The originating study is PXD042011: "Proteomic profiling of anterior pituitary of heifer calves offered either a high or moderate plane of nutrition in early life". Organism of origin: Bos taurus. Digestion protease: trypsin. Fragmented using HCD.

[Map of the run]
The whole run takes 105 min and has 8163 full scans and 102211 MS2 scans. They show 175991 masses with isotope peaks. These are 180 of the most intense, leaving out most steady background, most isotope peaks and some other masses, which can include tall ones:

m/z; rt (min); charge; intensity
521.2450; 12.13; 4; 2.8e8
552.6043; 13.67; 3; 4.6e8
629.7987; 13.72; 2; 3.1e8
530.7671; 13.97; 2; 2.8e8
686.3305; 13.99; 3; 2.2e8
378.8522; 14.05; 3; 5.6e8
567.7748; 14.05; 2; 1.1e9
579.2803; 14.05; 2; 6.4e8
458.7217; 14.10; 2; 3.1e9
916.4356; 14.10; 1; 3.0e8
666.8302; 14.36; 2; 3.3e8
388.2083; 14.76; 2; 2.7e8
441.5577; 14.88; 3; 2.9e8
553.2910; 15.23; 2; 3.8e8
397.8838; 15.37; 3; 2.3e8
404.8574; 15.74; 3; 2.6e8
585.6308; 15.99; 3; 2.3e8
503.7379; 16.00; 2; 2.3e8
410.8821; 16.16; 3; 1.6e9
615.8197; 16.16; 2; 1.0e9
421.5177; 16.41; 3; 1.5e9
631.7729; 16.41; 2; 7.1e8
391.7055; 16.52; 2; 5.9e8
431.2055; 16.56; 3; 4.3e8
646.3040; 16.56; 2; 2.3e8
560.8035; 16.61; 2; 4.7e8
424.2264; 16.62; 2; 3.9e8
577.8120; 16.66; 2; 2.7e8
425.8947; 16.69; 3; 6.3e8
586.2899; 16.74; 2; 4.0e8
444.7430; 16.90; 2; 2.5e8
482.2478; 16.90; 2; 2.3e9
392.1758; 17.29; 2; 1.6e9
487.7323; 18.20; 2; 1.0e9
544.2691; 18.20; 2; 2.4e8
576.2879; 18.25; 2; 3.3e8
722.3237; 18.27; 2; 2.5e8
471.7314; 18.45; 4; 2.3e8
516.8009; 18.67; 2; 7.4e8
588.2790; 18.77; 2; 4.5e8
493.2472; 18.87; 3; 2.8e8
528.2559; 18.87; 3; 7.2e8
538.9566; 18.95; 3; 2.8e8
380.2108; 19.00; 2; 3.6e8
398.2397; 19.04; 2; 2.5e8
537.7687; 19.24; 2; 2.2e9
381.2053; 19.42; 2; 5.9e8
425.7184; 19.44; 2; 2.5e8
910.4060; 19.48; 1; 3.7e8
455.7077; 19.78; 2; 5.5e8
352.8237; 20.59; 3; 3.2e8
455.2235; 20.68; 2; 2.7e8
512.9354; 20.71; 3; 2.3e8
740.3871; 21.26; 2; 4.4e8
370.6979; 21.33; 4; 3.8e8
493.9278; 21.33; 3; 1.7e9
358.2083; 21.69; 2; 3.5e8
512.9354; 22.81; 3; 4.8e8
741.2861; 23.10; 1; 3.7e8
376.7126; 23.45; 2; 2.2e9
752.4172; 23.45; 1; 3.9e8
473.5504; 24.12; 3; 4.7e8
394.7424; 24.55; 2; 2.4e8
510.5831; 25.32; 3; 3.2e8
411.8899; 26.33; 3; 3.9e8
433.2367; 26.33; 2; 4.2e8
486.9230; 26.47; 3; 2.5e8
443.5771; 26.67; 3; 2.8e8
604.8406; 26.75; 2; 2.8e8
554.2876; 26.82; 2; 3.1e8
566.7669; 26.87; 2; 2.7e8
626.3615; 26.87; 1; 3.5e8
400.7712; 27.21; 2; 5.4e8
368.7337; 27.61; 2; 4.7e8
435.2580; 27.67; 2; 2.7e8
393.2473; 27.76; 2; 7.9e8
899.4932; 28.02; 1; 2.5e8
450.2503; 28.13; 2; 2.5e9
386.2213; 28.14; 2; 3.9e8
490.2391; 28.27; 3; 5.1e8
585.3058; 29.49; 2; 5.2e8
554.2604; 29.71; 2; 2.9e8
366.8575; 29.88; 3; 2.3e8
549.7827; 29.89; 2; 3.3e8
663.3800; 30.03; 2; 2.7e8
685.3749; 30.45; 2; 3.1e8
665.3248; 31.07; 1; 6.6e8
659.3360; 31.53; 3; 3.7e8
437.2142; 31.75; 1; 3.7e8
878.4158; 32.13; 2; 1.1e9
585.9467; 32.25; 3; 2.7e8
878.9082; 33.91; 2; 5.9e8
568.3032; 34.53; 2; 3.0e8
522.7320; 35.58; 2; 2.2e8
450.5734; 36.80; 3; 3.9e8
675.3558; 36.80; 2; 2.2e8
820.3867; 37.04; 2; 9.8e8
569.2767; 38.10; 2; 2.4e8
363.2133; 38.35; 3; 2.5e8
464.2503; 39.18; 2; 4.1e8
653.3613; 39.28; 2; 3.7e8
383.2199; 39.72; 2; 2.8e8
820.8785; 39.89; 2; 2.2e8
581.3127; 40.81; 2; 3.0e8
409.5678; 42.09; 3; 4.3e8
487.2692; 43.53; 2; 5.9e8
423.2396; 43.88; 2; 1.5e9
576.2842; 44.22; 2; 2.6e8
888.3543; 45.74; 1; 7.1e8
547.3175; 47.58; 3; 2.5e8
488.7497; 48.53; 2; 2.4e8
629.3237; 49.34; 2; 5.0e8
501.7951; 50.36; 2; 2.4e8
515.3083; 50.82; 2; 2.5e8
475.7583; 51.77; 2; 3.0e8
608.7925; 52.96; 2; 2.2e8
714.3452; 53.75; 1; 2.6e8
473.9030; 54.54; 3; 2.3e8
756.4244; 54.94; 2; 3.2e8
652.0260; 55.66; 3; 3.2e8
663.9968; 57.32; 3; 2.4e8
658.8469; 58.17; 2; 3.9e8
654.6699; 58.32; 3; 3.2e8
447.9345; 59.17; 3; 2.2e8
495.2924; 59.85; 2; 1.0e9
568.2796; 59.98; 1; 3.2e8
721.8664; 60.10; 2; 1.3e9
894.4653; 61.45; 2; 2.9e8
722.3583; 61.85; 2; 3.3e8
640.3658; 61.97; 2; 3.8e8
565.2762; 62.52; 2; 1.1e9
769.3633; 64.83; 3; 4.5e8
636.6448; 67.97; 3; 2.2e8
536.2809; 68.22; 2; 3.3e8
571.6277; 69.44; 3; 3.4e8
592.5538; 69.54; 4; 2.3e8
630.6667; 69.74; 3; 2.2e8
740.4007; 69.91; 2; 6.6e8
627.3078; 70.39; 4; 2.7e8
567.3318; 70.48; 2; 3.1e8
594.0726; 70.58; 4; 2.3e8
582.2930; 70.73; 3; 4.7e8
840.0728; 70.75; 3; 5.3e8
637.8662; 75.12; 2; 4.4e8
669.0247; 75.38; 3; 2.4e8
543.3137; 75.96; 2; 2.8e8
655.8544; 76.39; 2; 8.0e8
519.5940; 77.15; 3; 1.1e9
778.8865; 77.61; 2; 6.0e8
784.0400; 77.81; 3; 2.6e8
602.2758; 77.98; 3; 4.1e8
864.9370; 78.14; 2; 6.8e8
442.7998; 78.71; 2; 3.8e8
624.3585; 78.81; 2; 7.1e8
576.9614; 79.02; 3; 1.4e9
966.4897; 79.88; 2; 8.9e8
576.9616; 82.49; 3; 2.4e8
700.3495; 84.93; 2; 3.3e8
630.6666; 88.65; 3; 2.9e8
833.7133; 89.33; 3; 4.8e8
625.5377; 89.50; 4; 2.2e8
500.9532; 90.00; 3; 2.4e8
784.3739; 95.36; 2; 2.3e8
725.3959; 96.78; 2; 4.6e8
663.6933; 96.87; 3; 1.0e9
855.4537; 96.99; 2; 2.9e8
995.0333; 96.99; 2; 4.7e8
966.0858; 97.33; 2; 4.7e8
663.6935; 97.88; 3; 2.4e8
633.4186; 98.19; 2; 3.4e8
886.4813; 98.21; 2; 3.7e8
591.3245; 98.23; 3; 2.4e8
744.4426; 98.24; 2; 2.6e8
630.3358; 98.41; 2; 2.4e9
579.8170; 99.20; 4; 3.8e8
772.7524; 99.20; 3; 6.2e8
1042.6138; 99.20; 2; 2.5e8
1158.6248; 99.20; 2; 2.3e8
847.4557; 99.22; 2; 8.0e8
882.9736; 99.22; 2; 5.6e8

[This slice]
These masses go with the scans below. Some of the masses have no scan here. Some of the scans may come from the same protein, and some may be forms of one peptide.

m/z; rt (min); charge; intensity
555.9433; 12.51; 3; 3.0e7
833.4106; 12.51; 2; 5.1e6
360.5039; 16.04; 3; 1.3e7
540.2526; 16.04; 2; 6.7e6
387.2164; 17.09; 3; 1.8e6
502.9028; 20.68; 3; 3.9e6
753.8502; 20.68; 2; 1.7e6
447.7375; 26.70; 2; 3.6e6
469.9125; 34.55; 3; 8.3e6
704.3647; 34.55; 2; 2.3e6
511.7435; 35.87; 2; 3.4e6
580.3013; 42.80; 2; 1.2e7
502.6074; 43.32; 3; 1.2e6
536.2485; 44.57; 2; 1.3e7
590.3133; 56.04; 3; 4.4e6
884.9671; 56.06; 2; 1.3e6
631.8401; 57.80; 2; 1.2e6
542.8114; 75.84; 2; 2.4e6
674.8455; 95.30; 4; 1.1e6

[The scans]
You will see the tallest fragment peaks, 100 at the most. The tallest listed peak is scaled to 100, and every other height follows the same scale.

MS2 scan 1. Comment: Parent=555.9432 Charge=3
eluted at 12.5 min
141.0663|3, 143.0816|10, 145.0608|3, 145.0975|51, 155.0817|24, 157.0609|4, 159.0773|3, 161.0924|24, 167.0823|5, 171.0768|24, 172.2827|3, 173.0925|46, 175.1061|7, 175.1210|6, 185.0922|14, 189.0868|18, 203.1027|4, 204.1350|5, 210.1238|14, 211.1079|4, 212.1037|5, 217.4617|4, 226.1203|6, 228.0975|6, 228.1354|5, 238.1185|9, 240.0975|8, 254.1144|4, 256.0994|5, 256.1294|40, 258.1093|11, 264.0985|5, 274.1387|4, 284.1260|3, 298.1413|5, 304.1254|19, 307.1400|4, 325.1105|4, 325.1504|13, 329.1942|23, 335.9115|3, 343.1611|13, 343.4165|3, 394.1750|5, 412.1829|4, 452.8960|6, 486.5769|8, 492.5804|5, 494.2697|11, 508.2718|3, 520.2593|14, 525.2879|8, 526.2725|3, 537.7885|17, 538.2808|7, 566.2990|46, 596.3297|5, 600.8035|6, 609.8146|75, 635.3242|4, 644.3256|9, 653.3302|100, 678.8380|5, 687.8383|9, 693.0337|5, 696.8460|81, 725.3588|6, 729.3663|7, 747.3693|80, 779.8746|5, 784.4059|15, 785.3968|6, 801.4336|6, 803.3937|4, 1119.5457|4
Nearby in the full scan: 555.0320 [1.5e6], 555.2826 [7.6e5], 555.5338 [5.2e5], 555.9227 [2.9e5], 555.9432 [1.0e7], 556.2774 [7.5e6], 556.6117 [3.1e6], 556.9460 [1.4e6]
Ion assignments:
175.1210	y1+ +R
329.1942	y3+ +PG
801.4336	y8+
494.2697	y10++ +SV
537.7885	y11++ +S
566.2990	y12++ +G
609.8146	y13++ +S
653.3302	y14++ +S
696.8460	y15++ +S
747.3693	y16++ +T
173.0925	b2+ +AT
274.1387	b3+ +T
525.2879	y5-NH3+
596.3297	y6-NH3+
784.4059	y8-NH3+
600.8035	y13-H2O++
644.3256	y14-H2O++
687.8383	y15-H2O++
155.0817	b2-H2O+
256.1294	b3-H2O+
343.1611	b4-H2O+
145.0975	a2+
145.0608	int. SG
161.0924	int. TS-CO
171.0768	int. TS-H2O
175.1061	int. TT-CO
185.0922	int. TT-H2O
189.0868	int. TS
203.1027	int. TT
Peptide matches:
1. ATTSSSGSSVSTAGRPGR [0.99]
From: Lamin-B2 (LMNB2, F1MJI7)

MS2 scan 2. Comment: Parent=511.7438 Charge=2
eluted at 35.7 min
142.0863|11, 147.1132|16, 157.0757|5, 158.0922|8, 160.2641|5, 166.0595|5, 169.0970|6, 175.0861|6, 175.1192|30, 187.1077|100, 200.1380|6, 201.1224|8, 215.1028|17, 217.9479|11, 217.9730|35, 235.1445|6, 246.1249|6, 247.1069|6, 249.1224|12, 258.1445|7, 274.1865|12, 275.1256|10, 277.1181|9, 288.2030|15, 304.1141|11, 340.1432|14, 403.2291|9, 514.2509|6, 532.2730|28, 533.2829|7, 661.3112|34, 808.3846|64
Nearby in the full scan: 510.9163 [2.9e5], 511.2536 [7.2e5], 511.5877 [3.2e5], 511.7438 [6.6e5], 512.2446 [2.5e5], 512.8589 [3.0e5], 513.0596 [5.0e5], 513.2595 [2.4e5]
Ion assignments:
175.1192	y1+ +R
274.1865	y2+ +V
403.2291	y3+ +E
532.2730	y4+ +E
661.3112	y5+ +E
808.3846	y6+ +F
215.1028	b2+ +DV
158.0922	y1-NH3+
187.1077	a2+
249.1224	int. FE-CO
277.1181	int. FE
Peptide matches:
1. DVFEEEVR [0.99]
From: Lamin-B2 (LMNB2, F1MJI7)

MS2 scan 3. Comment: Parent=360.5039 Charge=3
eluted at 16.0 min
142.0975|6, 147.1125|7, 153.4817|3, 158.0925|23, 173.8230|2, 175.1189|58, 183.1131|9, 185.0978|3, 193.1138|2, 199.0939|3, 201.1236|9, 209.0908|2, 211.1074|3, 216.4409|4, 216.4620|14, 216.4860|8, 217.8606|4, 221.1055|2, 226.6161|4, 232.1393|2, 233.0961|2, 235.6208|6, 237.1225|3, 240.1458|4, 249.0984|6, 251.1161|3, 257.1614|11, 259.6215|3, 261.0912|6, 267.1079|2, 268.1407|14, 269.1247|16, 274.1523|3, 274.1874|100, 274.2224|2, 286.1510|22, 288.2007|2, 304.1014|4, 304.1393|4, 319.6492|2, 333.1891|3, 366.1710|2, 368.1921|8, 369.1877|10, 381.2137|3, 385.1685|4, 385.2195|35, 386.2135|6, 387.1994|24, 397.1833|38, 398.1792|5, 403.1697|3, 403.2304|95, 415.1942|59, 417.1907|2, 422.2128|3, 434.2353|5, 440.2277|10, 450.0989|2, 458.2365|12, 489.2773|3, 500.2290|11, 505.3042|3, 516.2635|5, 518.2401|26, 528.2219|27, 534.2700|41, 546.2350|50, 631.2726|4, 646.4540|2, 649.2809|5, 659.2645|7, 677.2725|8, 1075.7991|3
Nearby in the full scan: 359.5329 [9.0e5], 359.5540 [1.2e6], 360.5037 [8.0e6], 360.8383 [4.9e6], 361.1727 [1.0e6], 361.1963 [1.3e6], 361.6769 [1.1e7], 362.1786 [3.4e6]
Ion assignments:
175.1189	y1+ +R
274.1874	y2+ +V
403.2304	y3+ +E
534.2700	y4+ +M
286.1510	b2+ +ER
415.1942	b3+ +E
546.2350	b4+ +M
677.2725	b5+ +M
158.0925	y1-NH3+
257.1614	y2-NH3+
385.2195	y3-H2O+
193.1138	y3-H2O++
516.2635	y4-H2O+
268.1407	b2-H2O+
269.1247	b2-NH3+
397.1833	b3-H2O+
199.0939	b3-H2O++
528.2219	b4-H2O+
659.2645	b5-H2O+
387.1994	a3+
518.2401	a4+
649.2809	a5+
233.0961	int. EM-CO
261.0912	int. EM
417.1907	int. REM
Peptide matches:
1. EREMMEVR [0.99]
From: Lamin-B2 (LMNB2, F1MJI7)

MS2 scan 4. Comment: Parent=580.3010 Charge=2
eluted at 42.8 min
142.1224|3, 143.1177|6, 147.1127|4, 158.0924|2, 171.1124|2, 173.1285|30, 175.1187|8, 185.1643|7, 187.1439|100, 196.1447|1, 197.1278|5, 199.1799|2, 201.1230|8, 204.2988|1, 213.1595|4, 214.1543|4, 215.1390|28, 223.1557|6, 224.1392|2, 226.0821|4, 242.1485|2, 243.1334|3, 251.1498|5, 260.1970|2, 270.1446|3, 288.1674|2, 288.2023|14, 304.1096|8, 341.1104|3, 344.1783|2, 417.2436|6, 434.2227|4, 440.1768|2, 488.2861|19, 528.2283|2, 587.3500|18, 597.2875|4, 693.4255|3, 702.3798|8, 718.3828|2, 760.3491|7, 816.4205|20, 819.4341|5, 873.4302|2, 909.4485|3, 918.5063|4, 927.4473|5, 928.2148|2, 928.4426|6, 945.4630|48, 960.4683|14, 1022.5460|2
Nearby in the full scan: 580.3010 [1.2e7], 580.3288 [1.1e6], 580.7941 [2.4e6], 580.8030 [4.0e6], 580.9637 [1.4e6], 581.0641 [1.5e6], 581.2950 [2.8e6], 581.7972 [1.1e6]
Ion assignments:
175.1187	y1+ +R
288.2023	y2+ +L
417.2436	y3+ +E
488.2861	y4+ +A
587.3500	y5+ +V
702.3798	y6+ +D
816.4205	y7+ +N
945.4630	y8+ +E
215.1390	b2+ +TL
344.1783	b3+ +E
158.0924	y1-NH3+
927.4473	y8-H2O+
928.4426	y8-NH3+
197.1278	b2-H2O+
187.1439	a2+
143.1177	int. VA-CO
171.1124	int. VA
243.1334	int. LE
Peptide matches:
1. TLENDVAELR [0.99]
From: Lamin-B2 (LMNB2, F1MJI7)
Further peaks fit a co-eluting peptide: SISLYYTGEK, charge 2, m/z 580.80; its peaks: y1+ 147.1127, b2+ 201.1230, y4+ 434.2227, y5+ 597.2875, y6+ 760.3491, y7+ 873.4302, y8+ 960.4683

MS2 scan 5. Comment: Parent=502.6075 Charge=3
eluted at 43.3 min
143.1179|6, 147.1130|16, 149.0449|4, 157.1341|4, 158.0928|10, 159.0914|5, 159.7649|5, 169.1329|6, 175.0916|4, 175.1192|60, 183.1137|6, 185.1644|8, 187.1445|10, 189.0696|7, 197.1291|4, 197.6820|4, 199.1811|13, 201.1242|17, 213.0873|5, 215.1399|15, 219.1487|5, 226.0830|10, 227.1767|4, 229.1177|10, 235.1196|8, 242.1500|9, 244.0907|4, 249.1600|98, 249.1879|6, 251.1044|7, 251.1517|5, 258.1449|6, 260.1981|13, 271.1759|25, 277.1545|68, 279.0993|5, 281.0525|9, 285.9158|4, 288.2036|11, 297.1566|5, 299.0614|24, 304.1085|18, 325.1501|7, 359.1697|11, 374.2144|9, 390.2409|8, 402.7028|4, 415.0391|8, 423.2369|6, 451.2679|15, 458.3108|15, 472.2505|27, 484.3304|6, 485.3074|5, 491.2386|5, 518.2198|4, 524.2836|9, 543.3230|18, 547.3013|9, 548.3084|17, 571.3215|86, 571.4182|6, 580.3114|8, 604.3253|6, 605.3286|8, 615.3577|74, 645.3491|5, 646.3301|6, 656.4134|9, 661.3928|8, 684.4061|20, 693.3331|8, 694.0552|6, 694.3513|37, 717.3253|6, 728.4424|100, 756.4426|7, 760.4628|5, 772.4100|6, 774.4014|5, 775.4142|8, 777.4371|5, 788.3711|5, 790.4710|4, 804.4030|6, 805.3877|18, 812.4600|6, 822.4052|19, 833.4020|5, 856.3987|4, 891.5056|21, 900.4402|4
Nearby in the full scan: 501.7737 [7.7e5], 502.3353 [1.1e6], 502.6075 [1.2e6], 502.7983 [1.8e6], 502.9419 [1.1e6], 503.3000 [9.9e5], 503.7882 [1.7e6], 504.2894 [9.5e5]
Ion assignments:
175.1192	y1+ +R
288.2036	y2+ +L
451.2679	y3+ +Y
580.3114	y4+ +E
694.3513	y5+ +N
822.4052	y6+ +Q
359.1697	b3+ +SRD
472.2505	b4+ +L
571.3215	b5+ +V
684.4061	b6+ +I
812.4600	b7+ +Q
158.0928	y1-NH3+
271.1759	y2-NH3+
804.4030	y6-H2O+
805.3877	y6-NH3+
402.7028	y6-H2O++
277.1545	b5-H2O++
543.3230	a5+
656.4134	a6+
Peptide matches:
1. SRDLVIQNEYLR [0.99]
From: Lysosomal alpha-mannosidase (MAN2B1, Q29451)

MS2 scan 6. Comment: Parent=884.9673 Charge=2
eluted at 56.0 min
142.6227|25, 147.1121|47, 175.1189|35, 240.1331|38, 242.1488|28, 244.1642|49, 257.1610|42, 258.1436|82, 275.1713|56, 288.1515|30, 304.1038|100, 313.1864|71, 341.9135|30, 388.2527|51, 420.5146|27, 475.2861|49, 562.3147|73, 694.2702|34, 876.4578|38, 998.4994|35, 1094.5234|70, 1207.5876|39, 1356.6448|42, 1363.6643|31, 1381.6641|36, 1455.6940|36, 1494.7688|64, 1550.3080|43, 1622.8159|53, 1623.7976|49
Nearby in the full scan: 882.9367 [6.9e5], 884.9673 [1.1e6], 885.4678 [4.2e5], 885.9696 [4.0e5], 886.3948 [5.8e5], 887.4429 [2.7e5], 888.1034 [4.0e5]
Ion assignments:
147.1121	y1+ +K
275.1713	y2+ +Q
388.2527	y3+ +L
475.2861	y4+ +S
562.3147	y5+ +S
288.1515	b2+ +MR
1094.5234	b9+
1381.6641	b12+ +LSS
1494.7688	b13+ +L
1622.8159	b14+ +Q
257.1610	y2-H2O+
258.1436	y2-NH3+
1363.6643	b12-H2O+
876.4578	precursor-NH3++
242.1488	int. QL
Peptide matches:
1. MRVESLSYQLSSLQK [0.99]
From: Lamin-B2 (LMNB2, F1MJI7)

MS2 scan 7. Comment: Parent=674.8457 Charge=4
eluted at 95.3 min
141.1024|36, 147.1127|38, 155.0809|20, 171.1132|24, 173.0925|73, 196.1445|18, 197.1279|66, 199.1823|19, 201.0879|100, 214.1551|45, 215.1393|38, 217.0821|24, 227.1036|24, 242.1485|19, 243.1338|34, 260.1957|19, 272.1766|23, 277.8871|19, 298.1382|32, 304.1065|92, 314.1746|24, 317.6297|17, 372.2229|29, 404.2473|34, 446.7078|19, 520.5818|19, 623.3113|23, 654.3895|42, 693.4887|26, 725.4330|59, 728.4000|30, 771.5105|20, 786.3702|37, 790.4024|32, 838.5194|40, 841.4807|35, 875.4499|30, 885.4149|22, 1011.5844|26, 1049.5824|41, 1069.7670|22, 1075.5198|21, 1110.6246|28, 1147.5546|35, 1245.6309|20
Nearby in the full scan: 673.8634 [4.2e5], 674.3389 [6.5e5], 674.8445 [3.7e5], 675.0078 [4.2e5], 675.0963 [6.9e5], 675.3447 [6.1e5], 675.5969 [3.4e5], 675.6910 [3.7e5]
Ion assignments:
147.1127	y1+ +K
260.1957	y2+ +L
404.2473	y4+ +SG
654.3895	y6+ +HL
725.4330	y7+ +A
838.5194	y8+ +L
1110.6246	y11+ +SNA
242.1485	b2+ +QL
885.4149	b15-H2O++
214.1551	a2+
Peptide matches:
1. QLSEGWRPC(cam)EVLMSNALAHLSGLK [0.90]
From: Lysosomal alpha-mannosidase (MAN2B1, Q29451)
Further peaks fit a co-eluting peptide: LHSGDLYPEAVLFTYIGK, charge 3, m/z 675.03; its peaks: b6+ 623.3113, y6+ 728.4000, b7+ 786.3702, y7+ 841.4807, y9+ 1011.5844

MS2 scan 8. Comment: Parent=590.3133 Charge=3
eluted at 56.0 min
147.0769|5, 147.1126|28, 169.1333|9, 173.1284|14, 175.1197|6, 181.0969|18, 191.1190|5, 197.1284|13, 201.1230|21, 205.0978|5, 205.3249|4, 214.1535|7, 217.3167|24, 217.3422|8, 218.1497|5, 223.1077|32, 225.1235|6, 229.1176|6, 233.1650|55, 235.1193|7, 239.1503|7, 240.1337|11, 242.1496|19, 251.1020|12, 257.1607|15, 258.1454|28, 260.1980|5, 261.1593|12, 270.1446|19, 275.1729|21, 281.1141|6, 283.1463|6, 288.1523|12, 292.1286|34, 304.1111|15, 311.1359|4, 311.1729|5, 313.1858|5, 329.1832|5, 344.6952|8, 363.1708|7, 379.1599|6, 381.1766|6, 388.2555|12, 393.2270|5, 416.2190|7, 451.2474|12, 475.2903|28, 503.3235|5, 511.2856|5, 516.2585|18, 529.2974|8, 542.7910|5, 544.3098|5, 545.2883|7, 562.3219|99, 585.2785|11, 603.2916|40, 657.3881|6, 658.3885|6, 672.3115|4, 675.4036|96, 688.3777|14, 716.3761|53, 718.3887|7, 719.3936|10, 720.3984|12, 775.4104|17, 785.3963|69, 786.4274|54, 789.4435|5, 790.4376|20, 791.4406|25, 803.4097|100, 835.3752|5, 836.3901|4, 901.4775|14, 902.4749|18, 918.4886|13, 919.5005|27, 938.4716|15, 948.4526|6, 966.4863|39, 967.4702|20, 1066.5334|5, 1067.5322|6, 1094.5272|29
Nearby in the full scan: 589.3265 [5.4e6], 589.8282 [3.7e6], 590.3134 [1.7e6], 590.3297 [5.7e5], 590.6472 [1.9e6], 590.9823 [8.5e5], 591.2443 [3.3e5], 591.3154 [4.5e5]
Same neutral mass as scan 6, at another charge and at about the same time. Recurring here: scan 6's b2+, b9+, y1+, y2+, y3+, y4+ and y5+.
Ion assignments:
147.1126	y1+ +K
275.1729	y2+ +Q
388.2555	y3+ +L
475.2903	y4+ +S
562.3219	y5+ +S
675.4036	y6+ +L
288.1523	b2+ +MR
516.2585	b4+ +VE
603.2916	b5+ +S
716.3761	b6+ +L
803.4097	b7+ +S
966.4863	b8+ +Y
1094.5272	b9+ +Q
257.1607	y2-H2O+
258.1454	y2-NH3+
544.3098	y5-H2O+
545.2883	y5-NH3+
657.3881	y6-H2O+
658.3885	y6-NH3+
786.4274	y7-NH3+
393.2270	y7-H2O++
585.2785	b5-H2O+
785.3963	b7-H2O+
948.4526	b8-H2O+
688.3777	a6+
775.4104	a7+
938.4716	a8+
1066.5334	a9+
173.1284	int. SL-CO
201.1230	int. SL
214.1535	int. QL-CO
223.1077	int. SY-CO
229.1176	int. VE
242.1496	int. QL
251.1020	int. SY
292.1286	int. YQ
311.1729	int. QLS-H2O
329.1832	int. QLS
379.1599	int. SYQ
1067.5322	a9+ 13C
Peptide matches:
1. MRVESLSYQLSSLQK [0.99]
From: Lamin-B2 (LMNB2, F1MJI7)

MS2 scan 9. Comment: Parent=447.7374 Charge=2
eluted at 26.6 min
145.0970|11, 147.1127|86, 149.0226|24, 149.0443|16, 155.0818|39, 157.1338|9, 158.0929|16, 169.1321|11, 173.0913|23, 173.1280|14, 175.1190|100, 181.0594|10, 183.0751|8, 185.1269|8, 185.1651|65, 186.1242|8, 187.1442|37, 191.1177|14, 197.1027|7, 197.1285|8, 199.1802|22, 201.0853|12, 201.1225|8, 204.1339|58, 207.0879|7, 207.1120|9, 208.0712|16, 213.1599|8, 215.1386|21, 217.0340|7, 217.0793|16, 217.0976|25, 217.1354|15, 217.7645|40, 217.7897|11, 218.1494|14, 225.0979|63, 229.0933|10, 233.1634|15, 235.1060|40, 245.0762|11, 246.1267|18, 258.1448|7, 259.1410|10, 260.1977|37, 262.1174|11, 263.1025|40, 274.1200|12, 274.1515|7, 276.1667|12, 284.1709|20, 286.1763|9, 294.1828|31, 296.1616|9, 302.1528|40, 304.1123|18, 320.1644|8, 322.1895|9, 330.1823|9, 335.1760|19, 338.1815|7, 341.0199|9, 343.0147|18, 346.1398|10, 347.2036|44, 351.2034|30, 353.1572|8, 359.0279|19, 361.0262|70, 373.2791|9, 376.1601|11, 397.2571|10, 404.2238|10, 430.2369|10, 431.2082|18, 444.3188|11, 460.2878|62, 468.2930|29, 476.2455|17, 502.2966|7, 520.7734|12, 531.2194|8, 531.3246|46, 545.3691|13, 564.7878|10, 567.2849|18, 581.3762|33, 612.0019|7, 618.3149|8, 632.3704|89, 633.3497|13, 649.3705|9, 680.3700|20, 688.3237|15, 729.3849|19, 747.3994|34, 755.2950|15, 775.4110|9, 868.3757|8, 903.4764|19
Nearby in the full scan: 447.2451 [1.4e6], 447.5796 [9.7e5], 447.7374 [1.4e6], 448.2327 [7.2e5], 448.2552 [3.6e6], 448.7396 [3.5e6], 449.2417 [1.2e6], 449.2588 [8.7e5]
Ion assignments:
175.1190	y1+ +R
276.1667	y2+ +T
347.2036	y3+ +A
460.2878	y4+ +L
531.3246	y5+ +A
632.3704	y6+ +T
747.3994	y7+ +D
263.1025	b2+ +FD
158.0929	y1-NH3+
259.1410	y2-NH3+
729.3849	y7-H2O+
346.1398	b3-H2O+
235.1060	a2+
286.1763	int. TAL
Peptide matches:
1. FDTALATR [0.99]
From: Lysosomal alpha-mannosidase (MAN2B1, Q29451)

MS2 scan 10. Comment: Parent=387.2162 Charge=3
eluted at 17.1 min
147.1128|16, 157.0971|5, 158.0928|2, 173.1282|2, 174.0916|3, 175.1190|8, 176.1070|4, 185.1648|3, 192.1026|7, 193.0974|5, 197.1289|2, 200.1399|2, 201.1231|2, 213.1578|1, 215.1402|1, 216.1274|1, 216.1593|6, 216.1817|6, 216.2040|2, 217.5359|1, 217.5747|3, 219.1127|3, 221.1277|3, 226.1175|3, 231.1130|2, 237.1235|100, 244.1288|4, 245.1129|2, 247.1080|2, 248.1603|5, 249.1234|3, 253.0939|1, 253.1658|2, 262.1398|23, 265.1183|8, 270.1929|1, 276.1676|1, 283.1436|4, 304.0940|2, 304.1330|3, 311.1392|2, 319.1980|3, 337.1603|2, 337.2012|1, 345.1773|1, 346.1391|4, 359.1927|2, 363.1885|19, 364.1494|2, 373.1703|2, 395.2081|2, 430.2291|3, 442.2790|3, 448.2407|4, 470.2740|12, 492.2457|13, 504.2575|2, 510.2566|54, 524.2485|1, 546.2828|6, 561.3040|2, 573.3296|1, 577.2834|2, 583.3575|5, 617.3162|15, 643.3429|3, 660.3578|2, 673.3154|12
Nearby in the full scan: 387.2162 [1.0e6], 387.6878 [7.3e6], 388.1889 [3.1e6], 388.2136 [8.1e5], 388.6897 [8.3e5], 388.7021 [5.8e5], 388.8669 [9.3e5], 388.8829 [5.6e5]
Ion assignments:
147.1128	y1+ +K
248.1603	y2+ +T
319.1980	y3+ +A
448.2407	y4+ +E
577.2834	y5+ +E
270.1929	b2+ +LR
470.2740	b4+ +AE
583.3575	b5+ +L
430.2291	y4-H2O+
253.1658	b2-NH3+
442.2790	a4+
Peptide matches:
1. LRAELEEATK [0.90]
From: Lamin-B2 (LMNB2, F1MJI7)

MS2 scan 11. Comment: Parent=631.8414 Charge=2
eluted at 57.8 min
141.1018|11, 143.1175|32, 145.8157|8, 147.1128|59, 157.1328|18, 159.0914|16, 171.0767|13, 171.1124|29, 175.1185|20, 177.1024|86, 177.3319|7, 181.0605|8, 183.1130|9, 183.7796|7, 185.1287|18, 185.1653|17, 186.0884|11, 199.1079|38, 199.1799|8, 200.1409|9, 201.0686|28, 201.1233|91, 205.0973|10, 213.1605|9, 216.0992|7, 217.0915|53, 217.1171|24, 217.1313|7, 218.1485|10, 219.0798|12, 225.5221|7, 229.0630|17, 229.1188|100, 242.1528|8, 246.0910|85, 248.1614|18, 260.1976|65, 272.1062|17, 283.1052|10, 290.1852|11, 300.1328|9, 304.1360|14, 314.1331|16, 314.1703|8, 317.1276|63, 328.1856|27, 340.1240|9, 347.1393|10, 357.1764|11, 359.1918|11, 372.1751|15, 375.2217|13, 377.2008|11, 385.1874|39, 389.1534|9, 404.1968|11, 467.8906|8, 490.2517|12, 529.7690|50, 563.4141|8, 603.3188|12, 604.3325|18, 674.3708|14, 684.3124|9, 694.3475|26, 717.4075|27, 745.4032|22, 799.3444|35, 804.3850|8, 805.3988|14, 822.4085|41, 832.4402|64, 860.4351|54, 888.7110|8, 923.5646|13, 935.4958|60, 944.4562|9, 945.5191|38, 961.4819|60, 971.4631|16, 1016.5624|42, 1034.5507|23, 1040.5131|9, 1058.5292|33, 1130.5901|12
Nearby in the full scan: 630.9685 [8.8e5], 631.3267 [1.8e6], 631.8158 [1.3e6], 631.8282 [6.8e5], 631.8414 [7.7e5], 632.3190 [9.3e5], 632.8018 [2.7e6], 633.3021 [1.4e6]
Compared with scan 5, the neutral mass is about 243.13 Da lighter. Shared peaks include that scan's y1+, y5+ and y6+. Moved by the same mass: that scan's b4+ to 229.1188 (b2+ here), b5+ to 328.1856 (b3+ here).
Ion assignments:
175.1185	y1+ +R
694.3475	y5+
822.4085	y6+ +Q
935.4958	y7+ +I
1034.5507	y8+ +V
229.1188	b2+ +DL
328.1856	b3+ +V
804.3850	y6-H2O+
805.3988	y6-NH3+
1016.5624	y8-H2O+
201.1233	a2+
Peptide matches:
1. DLVIQNEYLR [0.99]
From: Lysosomal alpha-mannosidase (MAN2B1, Q29451)
Further peaks fit a co-eluting peptide: GFPTDAALDDIK, charge 2, m/z 631.82; its peaks: y1+ 147.1128, b2+ 205.0973, y2+ 260.1976, y3+ 375.2217, y4+ 490.2517, y6+ 674.3708, y7+ 745.4032, y8+ 860.4351, y9+ 961.4819, y10+ 1058.5292

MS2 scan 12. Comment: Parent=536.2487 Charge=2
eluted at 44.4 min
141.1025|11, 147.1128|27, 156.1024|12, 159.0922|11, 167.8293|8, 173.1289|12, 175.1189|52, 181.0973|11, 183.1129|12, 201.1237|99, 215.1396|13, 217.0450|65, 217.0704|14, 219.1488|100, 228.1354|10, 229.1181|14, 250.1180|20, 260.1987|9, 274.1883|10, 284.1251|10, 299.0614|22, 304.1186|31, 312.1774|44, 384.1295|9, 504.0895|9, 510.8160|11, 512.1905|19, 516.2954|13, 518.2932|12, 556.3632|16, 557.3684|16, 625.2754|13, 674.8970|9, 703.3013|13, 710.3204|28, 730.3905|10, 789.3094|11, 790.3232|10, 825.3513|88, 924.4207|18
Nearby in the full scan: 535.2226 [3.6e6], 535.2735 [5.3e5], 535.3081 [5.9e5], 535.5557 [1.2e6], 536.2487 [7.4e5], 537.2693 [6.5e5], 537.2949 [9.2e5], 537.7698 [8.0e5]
Ion assignments: no ion series assigned
Peptide matches: not identified

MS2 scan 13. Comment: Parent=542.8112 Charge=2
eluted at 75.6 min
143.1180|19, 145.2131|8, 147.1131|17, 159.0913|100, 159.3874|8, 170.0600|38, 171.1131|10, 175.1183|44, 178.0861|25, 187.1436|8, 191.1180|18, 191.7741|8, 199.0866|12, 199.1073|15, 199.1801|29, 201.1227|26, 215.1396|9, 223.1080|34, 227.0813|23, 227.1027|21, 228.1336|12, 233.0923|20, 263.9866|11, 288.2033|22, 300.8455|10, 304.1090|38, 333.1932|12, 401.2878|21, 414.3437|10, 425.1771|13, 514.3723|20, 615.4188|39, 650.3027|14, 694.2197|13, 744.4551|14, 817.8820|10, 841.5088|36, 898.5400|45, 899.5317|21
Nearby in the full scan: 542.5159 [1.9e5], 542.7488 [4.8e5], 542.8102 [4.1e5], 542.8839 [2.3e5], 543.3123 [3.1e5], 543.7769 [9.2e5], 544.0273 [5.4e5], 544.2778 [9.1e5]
Ion assignments:
175.1183	y1+ +R
288.2033	y2+ +L
401.2878	y3+ +L
514.3723	y4+ +L
615.4188	y5+ +T
744.4551	y6+ +E
841.5088	y7+ +P
898.5400	y8+ +G
159.0913	imm W
Peptide matches:
1. WGPETLLLR [0.99]
From: Lysosomal alpha-mannosidase (MAN2B1, Q29451)

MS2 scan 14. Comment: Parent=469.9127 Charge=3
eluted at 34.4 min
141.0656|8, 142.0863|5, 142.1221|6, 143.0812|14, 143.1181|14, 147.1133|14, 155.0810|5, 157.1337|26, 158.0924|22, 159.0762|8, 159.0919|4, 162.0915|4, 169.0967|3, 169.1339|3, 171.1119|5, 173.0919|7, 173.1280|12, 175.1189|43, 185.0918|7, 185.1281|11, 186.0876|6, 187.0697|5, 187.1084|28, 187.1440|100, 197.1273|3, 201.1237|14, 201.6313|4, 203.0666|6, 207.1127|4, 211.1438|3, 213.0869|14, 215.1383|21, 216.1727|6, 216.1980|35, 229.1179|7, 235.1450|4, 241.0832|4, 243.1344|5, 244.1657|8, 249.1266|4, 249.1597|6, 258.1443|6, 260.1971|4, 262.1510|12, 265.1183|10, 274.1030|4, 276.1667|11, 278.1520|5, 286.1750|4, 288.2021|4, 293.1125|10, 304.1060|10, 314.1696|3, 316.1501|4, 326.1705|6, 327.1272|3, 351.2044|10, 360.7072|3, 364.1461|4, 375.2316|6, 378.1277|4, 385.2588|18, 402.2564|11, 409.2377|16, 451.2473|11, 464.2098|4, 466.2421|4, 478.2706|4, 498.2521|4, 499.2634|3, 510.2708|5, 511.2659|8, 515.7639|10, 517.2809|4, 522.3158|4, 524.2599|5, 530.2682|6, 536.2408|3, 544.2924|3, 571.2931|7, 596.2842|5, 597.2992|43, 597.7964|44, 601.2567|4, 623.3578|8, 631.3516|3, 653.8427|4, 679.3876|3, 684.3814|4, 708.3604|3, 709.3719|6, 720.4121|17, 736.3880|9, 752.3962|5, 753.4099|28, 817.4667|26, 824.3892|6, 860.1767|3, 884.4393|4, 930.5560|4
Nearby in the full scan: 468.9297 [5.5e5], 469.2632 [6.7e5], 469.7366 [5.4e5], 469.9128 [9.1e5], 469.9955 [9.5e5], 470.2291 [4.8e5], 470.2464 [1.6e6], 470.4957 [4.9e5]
Ion assignments:
175.1189	y1+ +R
402.2564	y3+ +AR
201.6313	y3++
517.2809	y4+ +D
351.2044	y6++ +LA
451.2473	y8++ +AE
515.7639	y9++ +E
597.2992	y10++ +Y
653.8427	y11++ +L
215.1383	b2+ +TL
158.0924	y1-NH3+
571.2931	y5-NH3+
684.3814	y6-NH3+
197.1273	b2-H2O+
187.1440	a2+
314.1696	int. AEL
597.7964	y10++ 13C
Peptide matches:
1. TLYEAELADARR [0.99]
From: Lamin-B2 (LMNB2, F1MJI7)

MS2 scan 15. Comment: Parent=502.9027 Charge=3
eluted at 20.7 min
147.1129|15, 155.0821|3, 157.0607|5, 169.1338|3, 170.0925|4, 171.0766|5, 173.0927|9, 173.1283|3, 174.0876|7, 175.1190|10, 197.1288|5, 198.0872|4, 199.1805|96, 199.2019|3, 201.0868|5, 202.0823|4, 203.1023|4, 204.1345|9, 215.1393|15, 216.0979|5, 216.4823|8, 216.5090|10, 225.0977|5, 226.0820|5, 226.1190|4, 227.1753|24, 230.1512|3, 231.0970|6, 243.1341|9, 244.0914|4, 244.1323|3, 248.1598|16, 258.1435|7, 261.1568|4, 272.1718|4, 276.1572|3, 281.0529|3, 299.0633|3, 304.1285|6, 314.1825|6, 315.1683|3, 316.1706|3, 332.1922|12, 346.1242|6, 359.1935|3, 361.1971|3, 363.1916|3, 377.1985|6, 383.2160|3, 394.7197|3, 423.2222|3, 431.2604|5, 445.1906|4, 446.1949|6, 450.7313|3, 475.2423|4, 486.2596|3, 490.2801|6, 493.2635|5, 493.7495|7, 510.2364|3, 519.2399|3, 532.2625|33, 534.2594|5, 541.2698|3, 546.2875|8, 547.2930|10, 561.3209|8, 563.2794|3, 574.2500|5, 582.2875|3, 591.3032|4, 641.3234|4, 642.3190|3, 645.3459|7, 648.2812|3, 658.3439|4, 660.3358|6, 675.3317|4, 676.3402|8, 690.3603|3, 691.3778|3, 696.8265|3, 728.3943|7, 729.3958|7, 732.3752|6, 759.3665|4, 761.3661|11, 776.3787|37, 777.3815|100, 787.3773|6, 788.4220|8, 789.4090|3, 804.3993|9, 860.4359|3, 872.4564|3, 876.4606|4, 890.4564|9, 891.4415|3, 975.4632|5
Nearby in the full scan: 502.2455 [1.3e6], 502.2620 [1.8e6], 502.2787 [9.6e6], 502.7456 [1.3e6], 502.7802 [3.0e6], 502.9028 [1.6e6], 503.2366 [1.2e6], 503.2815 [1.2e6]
Ion assignments:
175.1190	y1+ +R
361.1971	y2+ +W
475.2423	y3+ +N
532.2625	y4+ +G
645.3459	y5+ +L
732.3752	y6+ +S
860.4359	y7+ +Q
975.4632	y8+ +D
696.8265	y12++
202.0823	b2+ +NS
174.0876	a2+
Peptide matches:
1. NSSDKDQSLGNWR [0.90]
From: Lamin-B2 (LMNB2, F1MJI7)
Further peaks fit a co-eluting peptide: LITEDVQGK, charge 2, m/z 501.78; its peaks: y1+ 147.1129, y2+ 204.1345, b2+ 227.1753, y3+ 332.1922, y4+ 431.2604, y5+ 546.2875, y6+ 675.3317, y7+ 776.3787

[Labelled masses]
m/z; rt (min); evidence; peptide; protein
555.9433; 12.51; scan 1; ATTSSSGSSVSTAGRPGR; LMNB2
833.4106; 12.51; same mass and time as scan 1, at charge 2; ATTSSSGSSVSTAGRPGR; LMNB2
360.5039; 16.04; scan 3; EREMMEVR; LMNB2
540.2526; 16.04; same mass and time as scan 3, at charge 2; EREMMEVR; LMNB2
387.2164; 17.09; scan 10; LRAELEEATK; LMNB2
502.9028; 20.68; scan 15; NSSDKDQSLGNWR; LMNB2
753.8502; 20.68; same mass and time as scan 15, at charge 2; NSSDKDQSLGNWR; LMNB2
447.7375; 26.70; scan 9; FDTALATR; MAN2B1
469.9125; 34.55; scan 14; TLYEAELADARR; LMNB2
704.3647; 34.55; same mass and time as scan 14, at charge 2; TLYEAELADARR; LMNB2
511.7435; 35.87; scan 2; DVFEEEVR; LMNB2
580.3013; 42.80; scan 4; TLENDVAELR; LMNB2
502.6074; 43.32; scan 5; SRDLVIQNEYLR; MAN2B1
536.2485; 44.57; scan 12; unknown; -
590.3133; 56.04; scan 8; MRVESLSYQLSSLQK; LMNB2
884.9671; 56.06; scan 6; MRVESLSYQLSSLQK; LMNB2
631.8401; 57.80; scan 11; DLVIQNEYLR; MAN2B1
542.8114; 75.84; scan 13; WGPETLLLR; MAN2B1
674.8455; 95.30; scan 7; QLSEGWRPC(cam)EVLMSNALAHLSGLK; MAN2B1

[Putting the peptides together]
- Scans 1, 2, 3, 4, 6, 8, 10, 14 and 15: 8 peptides of Lamin-B2 (LMNB2, F1MJI7). These scans cover residues 98-109, 128-137, 176-185, 228-235, 316-330, 361-368, 421-438 and 497-509 of its 628 residues.
- Scans 5, 7, 9, 11 and 13: 5 peptides of Lysosomal alpha-mannosidase (MAN2B1, Q29451). These scans cover residues 466-489, 591-602, 722-729 and 897-905 of its 999 residues.